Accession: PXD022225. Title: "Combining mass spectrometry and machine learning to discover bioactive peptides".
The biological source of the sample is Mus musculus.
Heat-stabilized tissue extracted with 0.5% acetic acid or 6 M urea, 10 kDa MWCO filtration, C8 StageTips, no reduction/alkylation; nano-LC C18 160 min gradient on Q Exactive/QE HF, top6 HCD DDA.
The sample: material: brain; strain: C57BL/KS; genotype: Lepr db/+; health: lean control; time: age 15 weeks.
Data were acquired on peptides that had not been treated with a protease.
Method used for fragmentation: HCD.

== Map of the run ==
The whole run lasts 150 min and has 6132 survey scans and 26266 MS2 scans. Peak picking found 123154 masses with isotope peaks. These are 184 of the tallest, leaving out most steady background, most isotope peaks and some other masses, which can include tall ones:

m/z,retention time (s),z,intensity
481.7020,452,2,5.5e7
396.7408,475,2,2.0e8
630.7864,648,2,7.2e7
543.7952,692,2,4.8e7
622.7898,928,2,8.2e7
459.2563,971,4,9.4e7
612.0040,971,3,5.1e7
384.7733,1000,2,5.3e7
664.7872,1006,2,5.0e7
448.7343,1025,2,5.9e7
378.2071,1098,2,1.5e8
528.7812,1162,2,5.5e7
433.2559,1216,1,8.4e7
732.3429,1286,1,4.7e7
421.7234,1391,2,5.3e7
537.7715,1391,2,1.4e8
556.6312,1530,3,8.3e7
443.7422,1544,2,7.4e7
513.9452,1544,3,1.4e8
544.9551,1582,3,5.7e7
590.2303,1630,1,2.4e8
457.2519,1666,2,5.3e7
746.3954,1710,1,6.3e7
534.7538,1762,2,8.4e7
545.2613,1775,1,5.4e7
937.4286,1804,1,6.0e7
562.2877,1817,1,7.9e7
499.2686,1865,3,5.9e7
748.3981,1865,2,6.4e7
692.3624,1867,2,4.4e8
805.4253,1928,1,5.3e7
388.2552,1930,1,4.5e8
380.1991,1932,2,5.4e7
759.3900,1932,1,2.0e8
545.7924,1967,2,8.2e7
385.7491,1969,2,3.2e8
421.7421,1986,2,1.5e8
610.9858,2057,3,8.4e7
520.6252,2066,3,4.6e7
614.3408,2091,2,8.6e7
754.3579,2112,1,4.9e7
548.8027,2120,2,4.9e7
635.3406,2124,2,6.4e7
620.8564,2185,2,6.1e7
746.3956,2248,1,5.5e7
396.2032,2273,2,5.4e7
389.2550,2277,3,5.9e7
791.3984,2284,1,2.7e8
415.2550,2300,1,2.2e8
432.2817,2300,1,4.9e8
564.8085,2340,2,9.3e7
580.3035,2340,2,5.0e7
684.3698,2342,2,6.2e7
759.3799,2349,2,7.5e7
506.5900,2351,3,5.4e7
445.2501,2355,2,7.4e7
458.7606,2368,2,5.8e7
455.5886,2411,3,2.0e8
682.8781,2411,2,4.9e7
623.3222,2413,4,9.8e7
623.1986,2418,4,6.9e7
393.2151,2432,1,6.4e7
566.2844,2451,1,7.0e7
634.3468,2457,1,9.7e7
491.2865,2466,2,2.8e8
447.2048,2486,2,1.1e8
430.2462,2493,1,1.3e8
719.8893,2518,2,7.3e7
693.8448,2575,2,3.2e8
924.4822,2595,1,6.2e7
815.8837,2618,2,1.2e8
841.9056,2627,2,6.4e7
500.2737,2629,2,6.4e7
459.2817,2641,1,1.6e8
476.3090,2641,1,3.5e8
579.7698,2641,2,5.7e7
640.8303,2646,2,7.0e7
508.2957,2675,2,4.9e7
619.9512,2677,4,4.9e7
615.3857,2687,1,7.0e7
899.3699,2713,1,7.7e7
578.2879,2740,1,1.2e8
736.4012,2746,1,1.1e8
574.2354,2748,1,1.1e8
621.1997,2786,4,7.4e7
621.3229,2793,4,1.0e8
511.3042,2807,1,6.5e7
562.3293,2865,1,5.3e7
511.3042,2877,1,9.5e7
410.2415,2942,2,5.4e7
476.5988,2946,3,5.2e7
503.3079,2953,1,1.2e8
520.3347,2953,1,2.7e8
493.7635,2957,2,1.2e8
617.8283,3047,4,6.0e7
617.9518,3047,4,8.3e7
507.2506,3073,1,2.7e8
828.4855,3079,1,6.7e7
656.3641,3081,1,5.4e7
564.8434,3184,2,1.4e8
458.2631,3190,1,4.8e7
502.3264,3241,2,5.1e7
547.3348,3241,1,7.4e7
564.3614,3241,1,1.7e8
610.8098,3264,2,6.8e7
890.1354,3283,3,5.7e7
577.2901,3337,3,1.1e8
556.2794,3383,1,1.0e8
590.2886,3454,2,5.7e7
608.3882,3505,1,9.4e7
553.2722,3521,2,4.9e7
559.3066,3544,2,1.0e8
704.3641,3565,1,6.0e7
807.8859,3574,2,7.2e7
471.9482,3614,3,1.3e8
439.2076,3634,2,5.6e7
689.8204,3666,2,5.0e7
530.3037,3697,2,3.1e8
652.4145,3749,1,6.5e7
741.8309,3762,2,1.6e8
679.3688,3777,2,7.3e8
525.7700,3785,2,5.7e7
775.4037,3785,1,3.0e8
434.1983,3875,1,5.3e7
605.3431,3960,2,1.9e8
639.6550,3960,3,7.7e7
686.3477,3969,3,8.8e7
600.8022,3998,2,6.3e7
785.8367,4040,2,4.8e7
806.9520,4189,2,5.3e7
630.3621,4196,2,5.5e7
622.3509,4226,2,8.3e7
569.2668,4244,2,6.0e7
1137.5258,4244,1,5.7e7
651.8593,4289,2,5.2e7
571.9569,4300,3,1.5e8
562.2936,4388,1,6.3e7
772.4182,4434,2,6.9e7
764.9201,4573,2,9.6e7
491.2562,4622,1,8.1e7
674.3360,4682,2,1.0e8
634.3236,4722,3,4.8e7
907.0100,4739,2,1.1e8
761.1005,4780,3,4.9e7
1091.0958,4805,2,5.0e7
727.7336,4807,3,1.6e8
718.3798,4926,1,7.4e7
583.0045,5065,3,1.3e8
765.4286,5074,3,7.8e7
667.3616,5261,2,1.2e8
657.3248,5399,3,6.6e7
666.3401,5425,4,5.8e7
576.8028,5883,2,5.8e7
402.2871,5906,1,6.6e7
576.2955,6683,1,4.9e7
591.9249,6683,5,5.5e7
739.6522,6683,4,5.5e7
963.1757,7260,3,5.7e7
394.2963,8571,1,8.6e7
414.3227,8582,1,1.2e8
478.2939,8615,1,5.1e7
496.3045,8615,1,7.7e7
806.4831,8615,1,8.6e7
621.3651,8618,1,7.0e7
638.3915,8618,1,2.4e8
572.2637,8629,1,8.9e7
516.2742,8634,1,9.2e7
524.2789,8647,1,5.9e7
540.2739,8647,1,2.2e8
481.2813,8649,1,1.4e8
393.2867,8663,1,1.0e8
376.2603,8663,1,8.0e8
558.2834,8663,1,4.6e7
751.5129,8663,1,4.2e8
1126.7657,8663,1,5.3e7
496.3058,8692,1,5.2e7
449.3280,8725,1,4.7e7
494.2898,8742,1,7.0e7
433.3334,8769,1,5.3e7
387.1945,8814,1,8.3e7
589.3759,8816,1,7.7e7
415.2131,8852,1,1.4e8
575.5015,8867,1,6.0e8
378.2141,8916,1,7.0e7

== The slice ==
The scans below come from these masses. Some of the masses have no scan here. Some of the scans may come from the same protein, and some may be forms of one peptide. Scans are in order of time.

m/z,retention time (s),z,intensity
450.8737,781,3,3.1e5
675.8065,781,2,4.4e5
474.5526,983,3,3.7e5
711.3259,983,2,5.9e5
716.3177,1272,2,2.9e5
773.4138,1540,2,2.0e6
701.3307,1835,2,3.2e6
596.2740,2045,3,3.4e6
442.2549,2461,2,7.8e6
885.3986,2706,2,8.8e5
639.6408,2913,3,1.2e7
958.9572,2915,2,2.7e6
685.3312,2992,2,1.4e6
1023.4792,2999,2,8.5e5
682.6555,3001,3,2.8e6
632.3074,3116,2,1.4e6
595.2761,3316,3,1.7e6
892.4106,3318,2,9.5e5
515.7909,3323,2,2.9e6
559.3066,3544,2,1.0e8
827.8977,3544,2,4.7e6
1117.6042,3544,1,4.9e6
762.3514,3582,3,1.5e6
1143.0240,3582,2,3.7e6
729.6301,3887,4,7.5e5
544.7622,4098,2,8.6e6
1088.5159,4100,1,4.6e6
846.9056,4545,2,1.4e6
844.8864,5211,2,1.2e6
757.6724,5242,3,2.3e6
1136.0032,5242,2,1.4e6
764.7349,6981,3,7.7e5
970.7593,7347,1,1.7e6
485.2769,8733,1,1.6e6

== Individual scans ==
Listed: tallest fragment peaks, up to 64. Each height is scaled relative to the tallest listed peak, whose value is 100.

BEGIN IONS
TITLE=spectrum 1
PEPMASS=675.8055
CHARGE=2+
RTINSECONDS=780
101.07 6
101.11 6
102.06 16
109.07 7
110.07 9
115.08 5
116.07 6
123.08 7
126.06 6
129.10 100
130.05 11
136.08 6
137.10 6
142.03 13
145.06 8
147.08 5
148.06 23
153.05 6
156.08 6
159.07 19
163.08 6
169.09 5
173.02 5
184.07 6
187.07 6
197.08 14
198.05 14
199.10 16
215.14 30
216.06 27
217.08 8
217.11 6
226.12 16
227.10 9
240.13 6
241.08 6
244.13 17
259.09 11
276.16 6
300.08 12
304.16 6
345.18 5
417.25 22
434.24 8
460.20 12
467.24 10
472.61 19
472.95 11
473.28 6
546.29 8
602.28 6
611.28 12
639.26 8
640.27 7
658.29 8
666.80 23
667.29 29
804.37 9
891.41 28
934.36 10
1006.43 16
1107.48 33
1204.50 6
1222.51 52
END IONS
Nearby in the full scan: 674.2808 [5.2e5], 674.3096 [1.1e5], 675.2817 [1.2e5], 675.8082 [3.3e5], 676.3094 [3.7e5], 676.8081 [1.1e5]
Fragment ions:
y1	148.06
y2	304.16
y3	417.25
y4	546.29
y6	804.37
y7	891.41
y8	1006.43
y9	1107.48
y10	1222.51
b2	244.13
b3	345.18
b4	460.20
b8	934.36
b10++	602.28
y1-H2O	130.05
y10-H2O	1204.50
b2-H2O	226.12
b2-NH3	227.10
a1	101.11
parent-H2O++	666.80
parent-NH3++	667.29
int(DT)	217.08
int(EE-H2O)	241.08
int(EE)	259.09
imm E	102.06
Interpretation: KDTDSEEEIRE [0.99]

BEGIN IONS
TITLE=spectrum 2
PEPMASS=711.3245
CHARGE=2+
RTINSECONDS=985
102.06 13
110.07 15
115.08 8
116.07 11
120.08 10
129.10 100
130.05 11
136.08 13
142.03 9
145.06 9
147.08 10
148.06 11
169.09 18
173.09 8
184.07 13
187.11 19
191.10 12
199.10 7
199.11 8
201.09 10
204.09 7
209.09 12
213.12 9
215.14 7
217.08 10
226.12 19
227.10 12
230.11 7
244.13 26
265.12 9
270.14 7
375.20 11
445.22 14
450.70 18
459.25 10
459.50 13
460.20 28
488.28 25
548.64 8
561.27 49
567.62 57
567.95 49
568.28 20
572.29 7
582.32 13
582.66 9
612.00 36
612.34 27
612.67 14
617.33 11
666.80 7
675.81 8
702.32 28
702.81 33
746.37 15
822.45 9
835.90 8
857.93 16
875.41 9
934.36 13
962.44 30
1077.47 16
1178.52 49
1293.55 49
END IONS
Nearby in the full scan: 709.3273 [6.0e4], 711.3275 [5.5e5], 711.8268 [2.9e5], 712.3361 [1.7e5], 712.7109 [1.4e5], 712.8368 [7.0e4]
Against scan 1, the neutral mass is about 71.04 Da heavier. Recurring here: that scan's b2, b4 and b8. Moved by the same mass: that scan's y2 to 375.20 (y3 here), y3 to 488.28 (y4 here), y4 to 617.33 (y5 here), y6 to 875.41 (y7 here), y7 to 962.44 (y8 here).
Fragment ions:
y3	375.20
y4	488.28
y5	617.33
y6	746.37
y7	875.41
y8	962.44
y9	1077.47
y10	1178.52
y11	1293.55
b2	244.13
b4	460.20
b8	934.36
b11++	666.80
y2-H2O	201.09
b2-H2O	226.12
b2-NH3	227.10
parent-H2O++	702.32
parent-NH3++	702.81
imm E	102.06
Interpretation: KDTDSEEEIREA [0.99]

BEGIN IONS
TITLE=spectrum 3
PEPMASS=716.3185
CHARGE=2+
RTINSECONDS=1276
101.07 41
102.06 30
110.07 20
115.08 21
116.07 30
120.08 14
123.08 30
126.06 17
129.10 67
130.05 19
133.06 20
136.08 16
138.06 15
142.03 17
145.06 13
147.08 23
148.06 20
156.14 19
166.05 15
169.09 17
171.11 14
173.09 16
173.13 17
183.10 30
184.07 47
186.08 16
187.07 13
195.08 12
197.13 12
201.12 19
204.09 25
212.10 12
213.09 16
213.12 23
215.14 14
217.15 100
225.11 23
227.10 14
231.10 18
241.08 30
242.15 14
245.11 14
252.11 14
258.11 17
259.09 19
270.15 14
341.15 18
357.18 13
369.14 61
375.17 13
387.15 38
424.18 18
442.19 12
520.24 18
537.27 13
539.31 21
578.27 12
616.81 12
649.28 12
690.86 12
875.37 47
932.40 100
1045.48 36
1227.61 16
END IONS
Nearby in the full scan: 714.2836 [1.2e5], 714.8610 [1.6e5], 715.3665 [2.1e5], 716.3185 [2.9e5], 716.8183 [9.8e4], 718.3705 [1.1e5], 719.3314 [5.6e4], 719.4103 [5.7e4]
Fragment ions:
y1	148.06
y4	520.24
y5	649.28
y7	875.37
y8	932.40
y9	1045.48
b2	259.09
b3	387.15
b10++	578.27
y1-H2O	130.05
b2-H2O	241.08
b3-H2O	369.14
a1	102.06
a2	231.10
imm Q	101.07
Interpretation: EEQLGPEESREE [0.99]

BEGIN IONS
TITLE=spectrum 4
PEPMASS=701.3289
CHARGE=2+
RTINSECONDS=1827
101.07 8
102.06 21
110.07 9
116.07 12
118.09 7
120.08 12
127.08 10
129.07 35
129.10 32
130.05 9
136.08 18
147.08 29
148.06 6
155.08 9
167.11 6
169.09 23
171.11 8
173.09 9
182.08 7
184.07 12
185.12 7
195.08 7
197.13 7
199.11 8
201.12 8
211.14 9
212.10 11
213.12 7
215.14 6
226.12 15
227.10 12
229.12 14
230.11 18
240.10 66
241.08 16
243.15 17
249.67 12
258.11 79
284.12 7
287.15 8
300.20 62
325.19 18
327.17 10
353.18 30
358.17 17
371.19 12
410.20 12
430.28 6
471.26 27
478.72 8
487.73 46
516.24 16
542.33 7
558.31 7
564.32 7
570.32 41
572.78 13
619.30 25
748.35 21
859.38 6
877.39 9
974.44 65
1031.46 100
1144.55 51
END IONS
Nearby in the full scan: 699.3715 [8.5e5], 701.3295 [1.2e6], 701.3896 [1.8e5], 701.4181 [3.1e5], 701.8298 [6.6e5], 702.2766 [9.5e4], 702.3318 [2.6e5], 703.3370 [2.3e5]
Fragment ions:
y1	118.09
y5	619.30
y6	748.35
y7	877.39
y8	974.44
y8++	487.73
y9	1031.46
y9++	516.24
y10	1144.55
y10++	572.78
b2	258.11
b3	371.19
y2-H2O	229.12
y7-H2O	859.38
y8-H2O++	478.72
b2-H2O	240.10
b2-NH3	241.08
b3-H2O	353.18
b4-H2O	410.20
a1	102.06
a2	230.11
int(GP)	155.08
int(LG)	171.11
int(PE-CO)	199.11
int(PE)	227.10
int(GPE)	284.12
imm Q	101.07
Interpretation: EQLGPEESREEV [0.99]

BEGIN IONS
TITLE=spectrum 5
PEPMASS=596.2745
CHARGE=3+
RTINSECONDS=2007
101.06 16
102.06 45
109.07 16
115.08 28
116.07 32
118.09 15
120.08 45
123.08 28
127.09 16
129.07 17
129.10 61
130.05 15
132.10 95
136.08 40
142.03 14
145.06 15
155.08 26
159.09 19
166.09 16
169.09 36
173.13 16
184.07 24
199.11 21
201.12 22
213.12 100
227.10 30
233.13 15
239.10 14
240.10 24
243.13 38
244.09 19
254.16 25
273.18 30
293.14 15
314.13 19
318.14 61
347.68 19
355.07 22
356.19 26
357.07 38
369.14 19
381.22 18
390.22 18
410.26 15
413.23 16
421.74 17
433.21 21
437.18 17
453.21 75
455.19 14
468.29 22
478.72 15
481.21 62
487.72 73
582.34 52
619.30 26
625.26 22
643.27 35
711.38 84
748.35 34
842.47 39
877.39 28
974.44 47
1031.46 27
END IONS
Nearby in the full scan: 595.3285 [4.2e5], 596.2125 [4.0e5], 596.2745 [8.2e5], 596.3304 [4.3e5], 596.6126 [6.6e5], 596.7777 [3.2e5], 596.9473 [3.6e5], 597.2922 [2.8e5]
Relative to scan 4, this peptide measures about 385.16 Da heavier. Shared peaks include scan 4's y1, y5, y6, y7, y8, y8++ and y9. Moved by the same mass: that scan's b2 to 643.27 (b5 here).
Fragment ions:
y1	118.09
y5	619.30
y6	748.35
y7	877.39
y8	974.44
y8++	487.72
y9	1031.46
b5	643.27
y8-H2O++	478.72
b2-NH3	240.10
b3-NH3	369.14
b5-H2O	625.26
imm E	102.06
Interpretation: QQEEQLGPEESREEV [0.99]

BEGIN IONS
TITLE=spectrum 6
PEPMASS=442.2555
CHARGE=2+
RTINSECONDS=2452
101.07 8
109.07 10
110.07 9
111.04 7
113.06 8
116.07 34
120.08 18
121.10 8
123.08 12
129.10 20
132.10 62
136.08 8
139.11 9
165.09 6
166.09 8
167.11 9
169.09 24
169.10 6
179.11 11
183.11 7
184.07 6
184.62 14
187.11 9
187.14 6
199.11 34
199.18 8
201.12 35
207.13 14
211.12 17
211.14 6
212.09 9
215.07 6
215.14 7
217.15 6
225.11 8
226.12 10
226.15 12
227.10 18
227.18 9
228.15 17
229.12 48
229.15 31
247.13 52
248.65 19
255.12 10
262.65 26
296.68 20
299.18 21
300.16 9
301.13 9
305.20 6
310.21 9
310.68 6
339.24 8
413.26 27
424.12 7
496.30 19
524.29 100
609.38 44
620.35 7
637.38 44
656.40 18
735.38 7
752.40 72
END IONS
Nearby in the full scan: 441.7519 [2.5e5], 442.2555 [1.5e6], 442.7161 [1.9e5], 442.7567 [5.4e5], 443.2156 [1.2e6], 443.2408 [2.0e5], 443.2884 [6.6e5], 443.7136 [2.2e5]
Fragment ions:
y1	132.10
y2	247.13
b2	228.15
b3	299.18
b5	524.29
b5++	262.65
b6	637.38
b7	752.40
y2-H2O	229.12
b2-NH3	211.12
b6-NH3	620.35
b6-NH3++	310.68
b7-NH3	735.38
a5	496.30
a6	609.38
int(AP)	169.10
int(PQ)	226.12
imm Q	101.07
Interpretation: ARAPQLDL [0.85]

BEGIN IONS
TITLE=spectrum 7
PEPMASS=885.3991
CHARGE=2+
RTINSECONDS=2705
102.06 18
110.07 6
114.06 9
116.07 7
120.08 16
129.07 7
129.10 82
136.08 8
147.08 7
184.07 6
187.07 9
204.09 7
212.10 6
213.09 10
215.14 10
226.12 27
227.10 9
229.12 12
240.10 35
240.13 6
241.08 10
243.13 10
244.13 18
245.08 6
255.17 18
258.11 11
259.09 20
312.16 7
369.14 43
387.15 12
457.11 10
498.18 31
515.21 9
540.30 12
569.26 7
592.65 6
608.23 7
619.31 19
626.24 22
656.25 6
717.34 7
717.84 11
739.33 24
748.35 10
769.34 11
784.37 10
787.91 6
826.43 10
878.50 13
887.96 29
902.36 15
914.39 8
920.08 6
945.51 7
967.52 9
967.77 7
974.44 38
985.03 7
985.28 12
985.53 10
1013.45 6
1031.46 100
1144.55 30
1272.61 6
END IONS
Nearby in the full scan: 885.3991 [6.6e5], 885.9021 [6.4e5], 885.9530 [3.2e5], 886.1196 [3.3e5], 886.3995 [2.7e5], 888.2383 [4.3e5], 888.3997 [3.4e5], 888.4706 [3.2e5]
Compared with scan 5, this peptide measures about 17.02 Da lighter. The peaks in common include scan 5's y5, y6, y8 and y9. Moved by the same mass: that scan's b5 to 626.24.
Fragment ions:
y5	619.31
y6	748.35
y8	974.44
y9	1031.46
y10	1144.55
y11	1272.61
b2	240.10
b3	369.14
b4	498.18
b5	626.24
b6	739.33
y2-H2O	229.12
y9-H2O	1013.45
b5-H2O	608.23
a2	212.10
int(QEE)	387.15
int(QEEQ)	515.21
imm E	102.06
Interpretation: [-17.0265]-QQEEQLGPEESREEV [0.99]

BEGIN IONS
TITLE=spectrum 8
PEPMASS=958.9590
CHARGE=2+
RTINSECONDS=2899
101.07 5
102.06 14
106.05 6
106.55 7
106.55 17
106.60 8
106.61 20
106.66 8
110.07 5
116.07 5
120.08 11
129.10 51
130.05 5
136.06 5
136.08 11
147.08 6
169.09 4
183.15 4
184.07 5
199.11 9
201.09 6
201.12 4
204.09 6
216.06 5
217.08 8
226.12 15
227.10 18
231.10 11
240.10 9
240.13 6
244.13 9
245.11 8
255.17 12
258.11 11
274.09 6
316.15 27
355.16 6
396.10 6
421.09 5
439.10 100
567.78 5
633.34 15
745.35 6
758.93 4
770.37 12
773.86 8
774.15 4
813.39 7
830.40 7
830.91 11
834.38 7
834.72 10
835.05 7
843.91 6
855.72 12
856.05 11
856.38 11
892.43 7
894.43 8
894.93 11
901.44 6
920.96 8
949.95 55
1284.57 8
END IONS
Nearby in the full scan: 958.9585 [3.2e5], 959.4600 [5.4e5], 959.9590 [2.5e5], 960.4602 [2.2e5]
Compared with scan 4, this peptide measures about 515.26 Da heavier. Recurring here: scan 4's b2. Shifted by that mass, divided by the ion's charge: scan 4's y1 to 633.34 (y5 here), y8++ to 745.35 (y12++ here), y9++ to 773.86 (y13++ here), y10++ to 830.40 (y14++ here).
Fragment ions:
y2	231.10
y5	633.34
y9++	567.78
y12++	745.35
y13++	773.86
y14++	830.40
y15++	894.43
b2	258.11
b11	1284.57
b13++	770.37
b14++	843.91
b15++	892.43
b2-H2O	240.10
a1	102.06
parent-H2O++	949.95
imm Q	101.07
imm F	120.08
y14++ isotope	830.91
y15++ isotope	894.93
Interpretation: EQLGPEESREEVRFPD [0.99]

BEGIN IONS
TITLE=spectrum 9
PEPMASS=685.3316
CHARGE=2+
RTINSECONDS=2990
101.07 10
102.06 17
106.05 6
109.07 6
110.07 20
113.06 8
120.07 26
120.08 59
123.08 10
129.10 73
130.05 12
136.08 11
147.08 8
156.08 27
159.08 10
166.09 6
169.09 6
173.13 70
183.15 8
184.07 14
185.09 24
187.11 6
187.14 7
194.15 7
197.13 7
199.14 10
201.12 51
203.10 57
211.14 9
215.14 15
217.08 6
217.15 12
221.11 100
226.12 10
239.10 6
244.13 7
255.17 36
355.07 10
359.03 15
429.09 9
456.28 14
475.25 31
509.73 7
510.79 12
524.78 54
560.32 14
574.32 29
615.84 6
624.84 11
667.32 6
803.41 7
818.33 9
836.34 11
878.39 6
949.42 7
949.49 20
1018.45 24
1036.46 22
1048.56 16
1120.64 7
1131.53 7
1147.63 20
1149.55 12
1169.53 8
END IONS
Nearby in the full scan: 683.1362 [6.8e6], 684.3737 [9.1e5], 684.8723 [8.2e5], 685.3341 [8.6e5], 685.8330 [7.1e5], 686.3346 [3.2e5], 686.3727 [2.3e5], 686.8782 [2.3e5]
Fragment ions:
y1	120.07
y2	221.11
y11	1169.53
b2	201.12
b8	878.39
b10	1036.46
b11	1149.55
y1-H2O	102.06
y2-H2O	203.10
b10-H2O	1018.45
b10-H2O++	509.73
b11-H2O	1131.53
a2	173.13
imm F	120.08
Interpretation: SLFDKDGDGTITT [0.90]

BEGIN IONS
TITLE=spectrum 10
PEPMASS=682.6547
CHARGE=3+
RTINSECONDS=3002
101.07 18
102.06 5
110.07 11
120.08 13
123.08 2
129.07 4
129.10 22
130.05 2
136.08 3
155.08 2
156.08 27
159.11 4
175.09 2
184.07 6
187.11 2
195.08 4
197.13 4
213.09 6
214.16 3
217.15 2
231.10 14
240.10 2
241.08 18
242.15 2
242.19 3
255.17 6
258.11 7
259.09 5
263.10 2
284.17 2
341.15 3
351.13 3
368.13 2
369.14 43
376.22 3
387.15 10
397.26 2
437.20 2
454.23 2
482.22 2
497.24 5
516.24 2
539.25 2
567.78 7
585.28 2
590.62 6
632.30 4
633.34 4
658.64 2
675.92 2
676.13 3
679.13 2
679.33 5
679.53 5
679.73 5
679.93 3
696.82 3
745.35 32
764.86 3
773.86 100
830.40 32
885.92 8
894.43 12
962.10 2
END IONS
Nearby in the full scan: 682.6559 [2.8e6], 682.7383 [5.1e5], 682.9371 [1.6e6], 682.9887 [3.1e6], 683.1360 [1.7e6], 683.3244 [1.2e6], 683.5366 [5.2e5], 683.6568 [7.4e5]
Against scan 8, the neutral mass is about 129.04 Da heavier. Shared peaks include that scan's y2, y5, y9++, y12++, y13++, y14++ and y15++. Shifted by that mass: that scan's b2 to 387.15 (b3 here).
Fragment ions:
y2	231.10
y5	633.34
y9++	567.78
y10++	632.30
y11++	696.82
y12++	745.35
y13++	773.86
y14++	830.40
y15++	894.43
b2	259.09
b3	387.15
y2-H2O	213.09
y13-H2O++	764.86
y15-NH3++	885.92
b2-H2O	241.08
b3-H2O	369.14
b4-H2O	482.22
b5-H2O	539.25
a1	102.06
int(GP)	155.08
int(QL-CO)	214.16
int(EQ-H2O)	240.10
int(QL)	242.15
int(EQ)	258.11
imm Q	101.07
imm F	120.08
Interpretation: EEQLGPEESREEVRFPD [0.99]

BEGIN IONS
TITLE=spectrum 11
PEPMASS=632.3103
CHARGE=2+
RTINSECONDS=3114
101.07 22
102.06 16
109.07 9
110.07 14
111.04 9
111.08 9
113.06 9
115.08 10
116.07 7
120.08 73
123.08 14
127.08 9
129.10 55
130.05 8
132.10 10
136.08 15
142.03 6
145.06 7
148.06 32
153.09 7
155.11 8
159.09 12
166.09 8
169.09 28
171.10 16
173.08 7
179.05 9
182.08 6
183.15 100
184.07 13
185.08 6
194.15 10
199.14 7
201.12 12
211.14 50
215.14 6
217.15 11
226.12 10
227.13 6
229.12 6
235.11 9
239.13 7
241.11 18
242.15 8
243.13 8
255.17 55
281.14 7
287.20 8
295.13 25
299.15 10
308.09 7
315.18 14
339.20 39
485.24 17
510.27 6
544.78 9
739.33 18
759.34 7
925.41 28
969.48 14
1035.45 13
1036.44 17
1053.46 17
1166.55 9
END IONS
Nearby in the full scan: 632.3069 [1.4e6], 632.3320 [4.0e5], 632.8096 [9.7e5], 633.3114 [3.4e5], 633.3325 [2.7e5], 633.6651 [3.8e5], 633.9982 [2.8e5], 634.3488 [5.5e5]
Fragment ions:
y1	148.06
y2	295.13
y6	739.33
y7	925.41
y8	1053.46
y9	1166.55
b2	211.14
b3	339.20
b8	969.48
b8++	485.24
y1-H2O	130.05
y8-H2O	1035.45
y8-NH3	1036.44
a2	183.15
int(LQ)	242.15
int(WK)	315.18
imm Q	101.07
imm E	102.06
imm F	120.08
imm W	159.09
Interpretation: PLQWKNSDFE [0.90]

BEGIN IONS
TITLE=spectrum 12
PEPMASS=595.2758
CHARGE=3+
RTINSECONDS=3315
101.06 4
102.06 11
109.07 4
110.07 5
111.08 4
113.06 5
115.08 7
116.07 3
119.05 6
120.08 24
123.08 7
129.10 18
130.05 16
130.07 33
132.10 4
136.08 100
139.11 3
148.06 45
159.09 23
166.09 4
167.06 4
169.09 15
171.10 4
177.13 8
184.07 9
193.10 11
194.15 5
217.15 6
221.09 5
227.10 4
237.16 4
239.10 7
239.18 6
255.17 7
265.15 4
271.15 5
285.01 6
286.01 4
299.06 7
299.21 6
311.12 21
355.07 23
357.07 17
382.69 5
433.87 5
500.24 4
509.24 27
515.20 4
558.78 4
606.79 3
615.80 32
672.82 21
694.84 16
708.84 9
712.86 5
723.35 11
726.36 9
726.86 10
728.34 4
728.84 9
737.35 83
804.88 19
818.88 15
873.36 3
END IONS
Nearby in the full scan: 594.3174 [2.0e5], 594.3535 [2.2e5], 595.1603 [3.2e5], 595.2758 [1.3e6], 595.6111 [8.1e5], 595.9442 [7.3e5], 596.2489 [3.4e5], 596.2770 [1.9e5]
Fragment ions:
y1	148.06
y2	311.12
b8++	509.24
b9++	558.78
b10++	615.80
b11++	708.84
b12++	737.35
b13++	818.88
y1-H2O	130.05
b8-H2O++	500.24
b10-H2O++	606.79
b12-H2O++	728.34
b12-NH3++	728.84
a1	102.06
int(GY-CO)	193.10
int(GY)	221.09
imm F	120.08
imm Y	136.08
imm W	159.09
Interpretation: ERRPFSEDVNWGYE [0.90]

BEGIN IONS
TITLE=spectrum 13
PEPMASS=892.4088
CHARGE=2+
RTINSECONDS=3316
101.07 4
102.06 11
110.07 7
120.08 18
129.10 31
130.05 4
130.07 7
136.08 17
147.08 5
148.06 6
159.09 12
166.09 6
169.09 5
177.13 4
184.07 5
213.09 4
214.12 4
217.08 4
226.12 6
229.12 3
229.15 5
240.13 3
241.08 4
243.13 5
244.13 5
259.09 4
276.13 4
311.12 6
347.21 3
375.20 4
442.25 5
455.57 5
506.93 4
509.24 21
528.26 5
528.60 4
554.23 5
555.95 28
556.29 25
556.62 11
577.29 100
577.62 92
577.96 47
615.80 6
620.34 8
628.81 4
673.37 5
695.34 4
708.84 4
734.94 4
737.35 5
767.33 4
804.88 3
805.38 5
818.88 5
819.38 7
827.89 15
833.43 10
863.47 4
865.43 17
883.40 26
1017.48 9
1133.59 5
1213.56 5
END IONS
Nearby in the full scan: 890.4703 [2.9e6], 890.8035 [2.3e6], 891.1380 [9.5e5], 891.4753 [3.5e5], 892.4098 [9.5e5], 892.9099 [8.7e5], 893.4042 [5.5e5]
Same neutral mass as scan 12, in a different charge state and at about the same time. The peaks in common include that scan's b8++, b10++, b11++, b12++, b13++, y1 and y2.
Fragment ions:
y1	148.06
y2	311.12
y4	554.23
y6	767.33
y13++	827.89
b3	442.25
b8	1017.48
b8++	509.24
b10++	615.80
b11++	708.84
b12++	737.35
b13++	818.88
y1-H2O	130.05
b10-NH3	1213.56
a1	102.06
parent-H2O++	883.40
imm F	120.08
imm Y	136.08
imm W	159.09
b13++ isotope	819.38
Interpretation: ERRPFSEDVNWGYE [0.99]

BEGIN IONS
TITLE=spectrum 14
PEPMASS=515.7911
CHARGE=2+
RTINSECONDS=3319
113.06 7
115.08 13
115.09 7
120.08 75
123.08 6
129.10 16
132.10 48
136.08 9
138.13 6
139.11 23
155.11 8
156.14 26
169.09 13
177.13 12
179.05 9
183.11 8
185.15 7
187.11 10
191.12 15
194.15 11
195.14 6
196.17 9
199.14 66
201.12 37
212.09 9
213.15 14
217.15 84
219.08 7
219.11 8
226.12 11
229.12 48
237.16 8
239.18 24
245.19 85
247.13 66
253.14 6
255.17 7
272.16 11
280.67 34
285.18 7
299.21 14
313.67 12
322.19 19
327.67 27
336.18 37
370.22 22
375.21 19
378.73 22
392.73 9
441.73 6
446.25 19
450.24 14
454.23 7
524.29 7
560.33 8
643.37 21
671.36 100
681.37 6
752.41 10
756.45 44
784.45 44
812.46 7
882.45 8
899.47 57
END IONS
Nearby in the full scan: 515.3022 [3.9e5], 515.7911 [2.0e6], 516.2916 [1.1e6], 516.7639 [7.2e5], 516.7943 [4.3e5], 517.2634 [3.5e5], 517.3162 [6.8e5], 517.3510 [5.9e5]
Against scan 6, the neutral mass is about 147.07 Da heavier. Recurring here: scan 6's y1 and y2. Moved by the same mass, divided by the ion's charge: that scan's b2 to 375.21 (b3 here), b3 to 446.25 (b4 here), b5 to 671.36 (b6 here), b5++ to 336.18 (b6++ here), b6 to 784.45 (b7 here).
Fragment ions:
y1	132.10
y2	247.13
y7	812.46
b2	219.11
b3	375.21
b4	446.25
b5++	272.16
b6	671.36
b6++	336.18
b7	784.45
b7++	392.73
b8	899.47
b8++	450.24
y2-H2O	229.12
b6-NH3++	327.67
b8-NH3	882.45
b8-NH3++	441.73
a2	191.12
a6	643.37
a7	756.45
int(PQ)	226.12
int(PQLD)	454.23
imm F	120.08
Interpretation: FARAPQLDL [0.99]

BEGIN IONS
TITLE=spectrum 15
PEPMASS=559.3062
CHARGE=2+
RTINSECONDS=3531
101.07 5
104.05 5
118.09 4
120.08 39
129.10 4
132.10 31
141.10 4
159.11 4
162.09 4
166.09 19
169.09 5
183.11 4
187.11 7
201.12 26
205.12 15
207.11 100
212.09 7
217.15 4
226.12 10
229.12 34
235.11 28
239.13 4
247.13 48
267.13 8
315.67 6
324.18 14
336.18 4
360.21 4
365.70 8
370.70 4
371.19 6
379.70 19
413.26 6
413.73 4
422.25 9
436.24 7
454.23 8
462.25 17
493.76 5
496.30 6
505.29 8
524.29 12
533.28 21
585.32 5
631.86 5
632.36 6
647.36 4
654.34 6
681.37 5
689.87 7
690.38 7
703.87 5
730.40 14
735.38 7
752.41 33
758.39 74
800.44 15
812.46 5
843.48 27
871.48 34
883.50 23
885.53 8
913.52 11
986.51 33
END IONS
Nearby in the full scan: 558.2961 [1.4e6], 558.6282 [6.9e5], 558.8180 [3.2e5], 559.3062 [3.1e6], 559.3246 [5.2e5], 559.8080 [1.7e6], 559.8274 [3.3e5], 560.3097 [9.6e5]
Against scan 14, this peptide measures about 87.03 Da heavier. Shared peaks include that scan's y1, y2 and y7. Shifted by that mass, divided by the ion's charge: that scan's b3 to 462.25 (b4 here), b4 to 533.28 (b5 here), b5++ to 315.67 (b6++ here), b6 to 758.39 (b7 here), b6++ to 379.70 (b7++ here).
Fragment ions:
y1	132.10
y2	247.13
y3	360.21
y5	585.32
y7	812.46
y8	883.50
b2	235.11
b4	462.25
b5	533.28
b6++	315.67
b7	758.39
b7++	379.70
b8	871.48
b8++	436.24
b9	986.51
b9++	493.76
y2-H2O	229.12
b7-H2O++	370.70
b7-NH3++	371.19
a2	207.11
a5	505.29
a7	730.40
a8	843.48
int(PQ)	226.12
int(PQLD)	454.23
imm Q	101.07
imm F	120.08
Interpretation: SFARAPQLDL [0.99]

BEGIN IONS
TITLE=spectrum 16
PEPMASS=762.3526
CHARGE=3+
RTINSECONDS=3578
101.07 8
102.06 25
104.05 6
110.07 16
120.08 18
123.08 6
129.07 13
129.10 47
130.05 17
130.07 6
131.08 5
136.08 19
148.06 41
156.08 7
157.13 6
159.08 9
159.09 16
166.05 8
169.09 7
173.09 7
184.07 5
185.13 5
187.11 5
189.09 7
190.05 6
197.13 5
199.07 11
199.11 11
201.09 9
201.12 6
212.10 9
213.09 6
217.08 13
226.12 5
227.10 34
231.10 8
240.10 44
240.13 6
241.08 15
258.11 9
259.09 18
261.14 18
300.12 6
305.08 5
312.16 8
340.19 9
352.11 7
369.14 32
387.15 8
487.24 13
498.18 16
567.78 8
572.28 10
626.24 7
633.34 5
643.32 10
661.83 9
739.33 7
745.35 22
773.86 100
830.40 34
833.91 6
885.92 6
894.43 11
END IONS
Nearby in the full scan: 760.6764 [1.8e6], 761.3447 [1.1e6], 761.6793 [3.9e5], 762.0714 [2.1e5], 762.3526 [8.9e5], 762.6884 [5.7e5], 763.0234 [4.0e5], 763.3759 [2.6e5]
Against scan 7, the neutral mass is about 515.25 Da heavier. The peaks in common include that scan's b2, b3, b4, b5 and b6.
Fragment ions:
y2	231.10
y5	633.34
y9++	567.78
y12++	745.35
y13++	773.86
y14++	830.40
y15++	894.43
b2	240.10
b3	369.14
b4	498.18
b5	626.24
b6	739.33
y2-H2O	213.09
y15-NH3++	885.92
b3-NH3	352.11
a2	212.10
int(QEE)	387.15
imm Q	101.07
imm E	102.06
imm F	120.08
Interpretation: [-17.0265]-QQEEQLGPEESREEVRFPD [0.99]

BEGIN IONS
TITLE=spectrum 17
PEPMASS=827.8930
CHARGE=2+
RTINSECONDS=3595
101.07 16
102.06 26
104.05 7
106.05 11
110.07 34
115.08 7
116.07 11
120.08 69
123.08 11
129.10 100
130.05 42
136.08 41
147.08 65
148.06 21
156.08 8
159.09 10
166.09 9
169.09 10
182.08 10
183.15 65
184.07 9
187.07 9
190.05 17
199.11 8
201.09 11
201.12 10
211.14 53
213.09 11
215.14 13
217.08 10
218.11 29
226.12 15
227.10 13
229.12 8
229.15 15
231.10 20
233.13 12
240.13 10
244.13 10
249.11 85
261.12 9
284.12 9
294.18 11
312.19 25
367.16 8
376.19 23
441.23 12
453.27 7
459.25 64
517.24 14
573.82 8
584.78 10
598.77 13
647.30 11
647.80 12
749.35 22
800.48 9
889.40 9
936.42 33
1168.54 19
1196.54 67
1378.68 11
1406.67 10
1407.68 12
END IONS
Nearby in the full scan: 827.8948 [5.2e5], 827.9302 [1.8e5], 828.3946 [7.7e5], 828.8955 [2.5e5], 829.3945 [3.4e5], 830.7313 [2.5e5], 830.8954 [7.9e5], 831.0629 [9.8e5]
Fragment ions:
y1	148.06
y2	249.11
y4	459.25
b7	936.42
b8++	517.24
b9	1196.54
b9++	598.77
b10++	647.30
b11	1406.67
y1-H2O	130.05
y2-H2O	231.10
y4-H2O	441.23
a9	1168.54
a11	1378.68
int(PIT-H2O)	294.18
int(PIT)	312.19
imm Q	101.07
imm E	102.06
imm F	120.08
imm Y	136.08
b10++ isotope	647.80
b11 isotope	1407.68
Interpretation: FPDRQYEPYPITE [0.99]

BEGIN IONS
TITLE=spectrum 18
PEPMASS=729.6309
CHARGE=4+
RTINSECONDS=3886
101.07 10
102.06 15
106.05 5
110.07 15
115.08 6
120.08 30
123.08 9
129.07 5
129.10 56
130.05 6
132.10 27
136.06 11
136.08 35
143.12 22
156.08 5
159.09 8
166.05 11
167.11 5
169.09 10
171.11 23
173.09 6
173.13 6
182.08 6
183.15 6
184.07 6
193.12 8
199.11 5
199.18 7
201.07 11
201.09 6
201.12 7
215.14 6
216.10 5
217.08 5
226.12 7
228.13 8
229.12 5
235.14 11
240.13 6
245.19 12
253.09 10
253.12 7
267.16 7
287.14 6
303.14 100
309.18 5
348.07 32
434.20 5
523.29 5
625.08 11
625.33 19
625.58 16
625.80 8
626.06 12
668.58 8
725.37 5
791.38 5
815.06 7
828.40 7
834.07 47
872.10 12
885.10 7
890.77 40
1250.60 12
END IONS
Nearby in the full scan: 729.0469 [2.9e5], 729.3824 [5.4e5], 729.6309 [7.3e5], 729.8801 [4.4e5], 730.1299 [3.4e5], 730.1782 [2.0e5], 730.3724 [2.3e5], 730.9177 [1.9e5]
Fragment ions: no ion series assigned
Interpretation: no reliable match

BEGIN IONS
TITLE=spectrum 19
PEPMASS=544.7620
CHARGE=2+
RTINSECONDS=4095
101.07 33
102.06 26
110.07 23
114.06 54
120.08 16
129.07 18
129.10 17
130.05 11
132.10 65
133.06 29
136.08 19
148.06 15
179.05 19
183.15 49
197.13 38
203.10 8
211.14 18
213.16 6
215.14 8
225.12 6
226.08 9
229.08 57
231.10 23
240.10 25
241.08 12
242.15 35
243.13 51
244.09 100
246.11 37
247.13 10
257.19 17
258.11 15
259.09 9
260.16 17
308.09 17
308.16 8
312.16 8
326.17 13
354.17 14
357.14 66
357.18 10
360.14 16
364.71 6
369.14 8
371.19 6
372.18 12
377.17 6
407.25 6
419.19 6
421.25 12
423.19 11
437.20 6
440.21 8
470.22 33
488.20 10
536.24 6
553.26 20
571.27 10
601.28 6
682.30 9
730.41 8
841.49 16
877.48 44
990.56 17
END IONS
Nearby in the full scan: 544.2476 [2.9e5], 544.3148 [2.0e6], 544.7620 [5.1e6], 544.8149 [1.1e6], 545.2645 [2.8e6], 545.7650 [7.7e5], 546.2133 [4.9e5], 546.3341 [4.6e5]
Fragment ions:
y1	132.10
y2	260.16
b1	114.06
b2	229.08
b3	357.14
b4	470.22
b5	571.27
y2-H2O	242.15
y2-NH3	243.13
y3-H2O	371.19
y3-NH3	372.18
y5-H2O	601.28
b5-H2O	553.26
b6-H2O	682.30
int(DQL)	357.18
int(TEE)	360.14
int(TEEQ)	488.20
imm Q	101.07
imm E	102.06
Interpretation: [+42.0106]-ADQLTEEQI [0.99]

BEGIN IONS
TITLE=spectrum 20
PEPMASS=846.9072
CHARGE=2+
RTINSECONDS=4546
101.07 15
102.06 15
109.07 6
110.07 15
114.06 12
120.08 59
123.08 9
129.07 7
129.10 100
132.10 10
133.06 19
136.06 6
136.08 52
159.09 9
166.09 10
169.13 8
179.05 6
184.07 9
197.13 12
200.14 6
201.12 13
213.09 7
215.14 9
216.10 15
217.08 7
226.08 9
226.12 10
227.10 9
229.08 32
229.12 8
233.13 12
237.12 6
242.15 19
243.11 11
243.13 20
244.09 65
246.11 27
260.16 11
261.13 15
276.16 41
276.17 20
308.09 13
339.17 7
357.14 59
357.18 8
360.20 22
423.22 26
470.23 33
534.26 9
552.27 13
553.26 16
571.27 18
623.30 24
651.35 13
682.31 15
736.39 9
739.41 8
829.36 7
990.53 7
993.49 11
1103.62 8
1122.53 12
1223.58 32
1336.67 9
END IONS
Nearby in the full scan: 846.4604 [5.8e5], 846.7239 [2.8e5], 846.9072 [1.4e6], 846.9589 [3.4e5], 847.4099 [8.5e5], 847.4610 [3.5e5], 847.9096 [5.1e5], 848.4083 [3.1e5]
Compared with scan 19, the neutral mass is about 604.29 Da heavier. Recurring here: that scan's b1, b2, b3, b4 and b5. Shifted by that mass: scan 19's y1 to 736.39 (y6 here).
Fragment ions:
y2	276.16
y3	423.22
y4	552.27
y5	623.30
y6	736.39
y8	993.49
y9	1122.53
y10	1223.58
y11	1336.67
b1	114.06
b2	229.08
b3	357.14
b4	470.23
b5	571.27
b7	829.36
y4-H2O	534.26
b5-H2O	553.26
b6-H2O	682.31
int(DQL)	357.18
imm Q	101.07
imm E	102.06
imm F	120.08
Interpretation: [+42.0106]-ADQLTEEQIAEFKE [0.99]

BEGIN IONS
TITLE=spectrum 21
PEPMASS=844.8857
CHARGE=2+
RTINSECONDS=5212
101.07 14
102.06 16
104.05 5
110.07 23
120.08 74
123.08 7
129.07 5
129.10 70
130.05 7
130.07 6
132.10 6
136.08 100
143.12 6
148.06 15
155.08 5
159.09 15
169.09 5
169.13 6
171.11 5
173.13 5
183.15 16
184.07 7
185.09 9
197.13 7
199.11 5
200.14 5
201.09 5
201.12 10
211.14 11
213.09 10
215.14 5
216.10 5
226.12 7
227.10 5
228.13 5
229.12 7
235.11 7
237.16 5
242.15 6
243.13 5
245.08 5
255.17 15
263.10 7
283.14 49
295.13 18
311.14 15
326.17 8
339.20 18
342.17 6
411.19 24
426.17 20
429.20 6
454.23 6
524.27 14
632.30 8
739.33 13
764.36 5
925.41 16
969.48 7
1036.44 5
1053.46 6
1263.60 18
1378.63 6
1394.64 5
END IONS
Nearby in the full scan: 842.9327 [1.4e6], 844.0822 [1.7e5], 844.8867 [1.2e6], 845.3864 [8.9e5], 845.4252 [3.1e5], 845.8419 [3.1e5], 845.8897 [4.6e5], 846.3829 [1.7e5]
Against scan 11, this peptide measures about 425.15 Da heavier. Shared peaks include scan 11's y1, y2, y6, y7 and y8. Shifted by that mass: scan 11's b3 to 764.36 (b6 here), b8 to 1394.64 (b11 here).
Fragment ions:
y1	148.06
y2	295.13
y6	739.33
y7	925.41
y8	1053.46
y10	1263.60
y10++	632.30
y11	1378.63
b2	311.14
b3	426.17
b6	764.36
b11	1394.64
y1-H2O	130.05
y8-NH3	1036.44
a2	283.14
int(PL-CO)	183.15
int(DP-CO)	185.09
int(PL)	211.14
int(DP)	213.09
int(FD-CO)	235.11
int(LQ)	242.15
int(FD)	263.10
int(DPL)	326.17
int(PLQ)	339.20
int(DPLQ)	454.23
imm Q	101.07
imm E	102.06
imm F	120.08
imm Y	136.08
imm W	159.09
Interpretation: YFDPLQWKNSDFE [0.99]

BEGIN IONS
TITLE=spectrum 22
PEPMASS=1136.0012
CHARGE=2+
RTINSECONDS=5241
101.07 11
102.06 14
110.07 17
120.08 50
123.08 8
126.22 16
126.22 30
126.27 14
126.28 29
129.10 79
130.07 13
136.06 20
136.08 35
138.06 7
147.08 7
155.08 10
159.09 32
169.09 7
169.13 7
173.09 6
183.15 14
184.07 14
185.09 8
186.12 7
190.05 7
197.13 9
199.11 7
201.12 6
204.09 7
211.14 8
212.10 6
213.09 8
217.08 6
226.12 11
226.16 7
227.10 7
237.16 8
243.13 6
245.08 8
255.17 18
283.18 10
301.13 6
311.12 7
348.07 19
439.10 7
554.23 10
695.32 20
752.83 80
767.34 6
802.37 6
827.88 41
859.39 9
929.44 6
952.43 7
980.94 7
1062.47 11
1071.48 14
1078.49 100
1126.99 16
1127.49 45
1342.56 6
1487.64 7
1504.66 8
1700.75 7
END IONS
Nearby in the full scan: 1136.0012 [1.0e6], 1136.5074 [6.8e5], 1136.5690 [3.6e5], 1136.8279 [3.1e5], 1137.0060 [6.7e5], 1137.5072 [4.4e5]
Relative to scan 12, this peptide measures about 487.18 Da heavier. The peaks in common include that scan's y2. Shifted by that mass, divided by the ion's charge: scan 12's b8++ to 752.83 (b11++ here), b9++ to 802.37 (b12++ here), b10++ to 859.39 (b13++ here), b11++ to 952.43 (b14++ here), b12++ to 980.94 (b15++ here).
Fragment ions:
y2	311.12
y4	554.23
y6	767.34
y11	1342.56
y13++	827.88
y16++	1078.49
b6	929.44
b10++	695.32
b11	1504.66
b11++	752.83
b12++	802.37
b13++	859.39
b14++	952.43
b15++	980.94
b16++	1062.47
b11-NH3	1487.64
b13-NH3	1700.75
parent-H2O++	1126.99
parent-NH3++	1127.49
int(SE)	217.08
int(ED)	245.08
int(NW)	301.13
imm E	102.06
imm F	120.08
imm Y	136.08
imm W	159.09
Interpretation: DWWERRPFSEDVNWGYE [0.99]

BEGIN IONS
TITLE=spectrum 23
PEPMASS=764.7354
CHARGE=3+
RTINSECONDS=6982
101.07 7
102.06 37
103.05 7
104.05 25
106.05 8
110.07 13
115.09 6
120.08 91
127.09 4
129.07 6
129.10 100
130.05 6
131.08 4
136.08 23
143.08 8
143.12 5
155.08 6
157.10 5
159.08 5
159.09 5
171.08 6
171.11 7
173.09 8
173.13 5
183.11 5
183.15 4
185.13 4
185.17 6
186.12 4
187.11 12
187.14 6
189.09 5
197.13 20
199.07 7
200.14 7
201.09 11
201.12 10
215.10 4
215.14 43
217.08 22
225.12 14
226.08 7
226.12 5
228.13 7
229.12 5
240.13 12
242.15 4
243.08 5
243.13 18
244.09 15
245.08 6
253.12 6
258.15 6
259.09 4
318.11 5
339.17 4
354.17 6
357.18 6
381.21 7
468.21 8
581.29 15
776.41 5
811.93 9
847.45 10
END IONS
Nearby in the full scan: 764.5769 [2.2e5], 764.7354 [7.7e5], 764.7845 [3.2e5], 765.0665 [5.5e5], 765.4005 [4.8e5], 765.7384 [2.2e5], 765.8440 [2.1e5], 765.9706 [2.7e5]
Fragment ions:
y1	106.05
y2	253.12
y3	381.21
y5	581.29
y13++	776.41
y14++	811.93
y15++	847.45
b2	243.13
b2-H2O	225.12
b3-H2O	354.17
b4-H2O	468.21
a1	102.06
a2	215.14
int(AMD)	318.11
int(LEN-H2O)	339.17
int(LEN)	357.18
imm Q	101.07
imm M	104.05
imm F	120.08
Interpretation: ELENLAAMDLELQKIAEKFS [0.90]

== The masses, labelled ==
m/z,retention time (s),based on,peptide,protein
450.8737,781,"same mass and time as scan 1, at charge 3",KDTDSEEEIRE,Calm1 (or a close relative)
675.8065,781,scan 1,KDTDSEEEIRE,Calm1 (or a close relative)
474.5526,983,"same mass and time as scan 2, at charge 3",KDTDSEEEIREA,Calm1 (or a close relative)
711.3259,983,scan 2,KDTDSEEEIREA,Calm1 (or a close relative)
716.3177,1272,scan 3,EEQLGPEESREE,Chgb
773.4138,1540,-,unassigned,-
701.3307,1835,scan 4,EQLGPEESREEV,Chgb
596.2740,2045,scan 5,QQEEQLGPEESREEV,Chgb
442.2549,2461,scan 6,ARAPQLDL,Chgb
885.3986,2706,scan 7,[-17.0265]-QQEEQLGPEESREEV,Chgb
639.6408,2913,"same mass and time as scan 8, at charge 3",EQLGPEESREEVRFPD,Chgb
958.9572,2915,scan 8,EQLGPEESREEVRFPD,Chgb
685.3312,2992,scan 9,SLFDKDGDGTITT,Calm1
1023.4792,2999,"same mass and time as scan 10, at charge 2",EEQLGPEESREEVRFPD,Chgb
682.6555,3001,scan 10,EEQLGPEESREEVRFPD,Chgb
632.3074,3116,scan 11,PLQWKNSDFE,Chgb
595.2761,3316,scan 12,ERRPFSEDVNWGYE,Chgb
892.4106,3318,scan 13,ERRPFSEDVNWGYE,Chgb
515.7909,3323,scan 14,FARAPQLDL,Chgb
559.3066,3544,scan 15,SFARAPQLDL,Chgb
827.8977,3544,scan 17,FPDRQYEPYPITE,Chgb
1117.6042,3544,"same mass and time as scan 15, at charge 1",SFARAPQLDL,Chgb
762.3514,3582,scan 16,[-17.0265]-QQEEQLGPEESREEVRFPD,Chgb
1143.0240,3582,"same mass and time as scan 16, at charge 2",[-17.0265]-QQEEQLGPEESREEVRFPD,Chgb
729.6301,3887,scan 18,unassigned,-
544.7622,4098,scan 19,[+42.0106]-ADQLTEEQI,Calm1 (or a close relative)
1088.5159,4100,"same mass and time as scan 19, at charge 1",[+42.0106]-ADQLTEEQI,Calm1 (or a close relative)
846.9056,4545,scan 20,[+42.0106]-ADQLTEEQIAEFKE,Calm1 (or a close relative)
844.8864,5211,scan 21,YFDPLQWKNSDFE,Chgb
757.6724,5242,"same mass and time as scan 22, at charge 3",DWWERRPFSEDVNWGYE,Chgb
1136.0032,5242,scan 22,DWWERRPFSEDVNWGYE,Chgb
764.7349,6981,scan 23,ELENLAAMDLELQKIAEKFS,Chgb
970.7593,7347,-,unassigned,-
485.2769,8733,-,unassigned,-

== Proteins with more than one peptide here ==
- Scans 1, 2, 9, 19 and 20: 5 peptides of Calmodulin-1 (Calm1, P0DP26). These scans cover residues 2-15, 18-30 and 78-89 of its 149 residues. 4 of the peptides could also come from a close relative.
- Scans 3, 4, 5, 6, 7, 8, 10, 11, 12, 13, 14, 15, 16, 17, 21, 22 and 23: 15 peptides of Secretogranin-1 (Chgb, P16014). These scans cover residues 483-511, 523-535, 569-585, 588-597 and 655-674 of its 677 residues.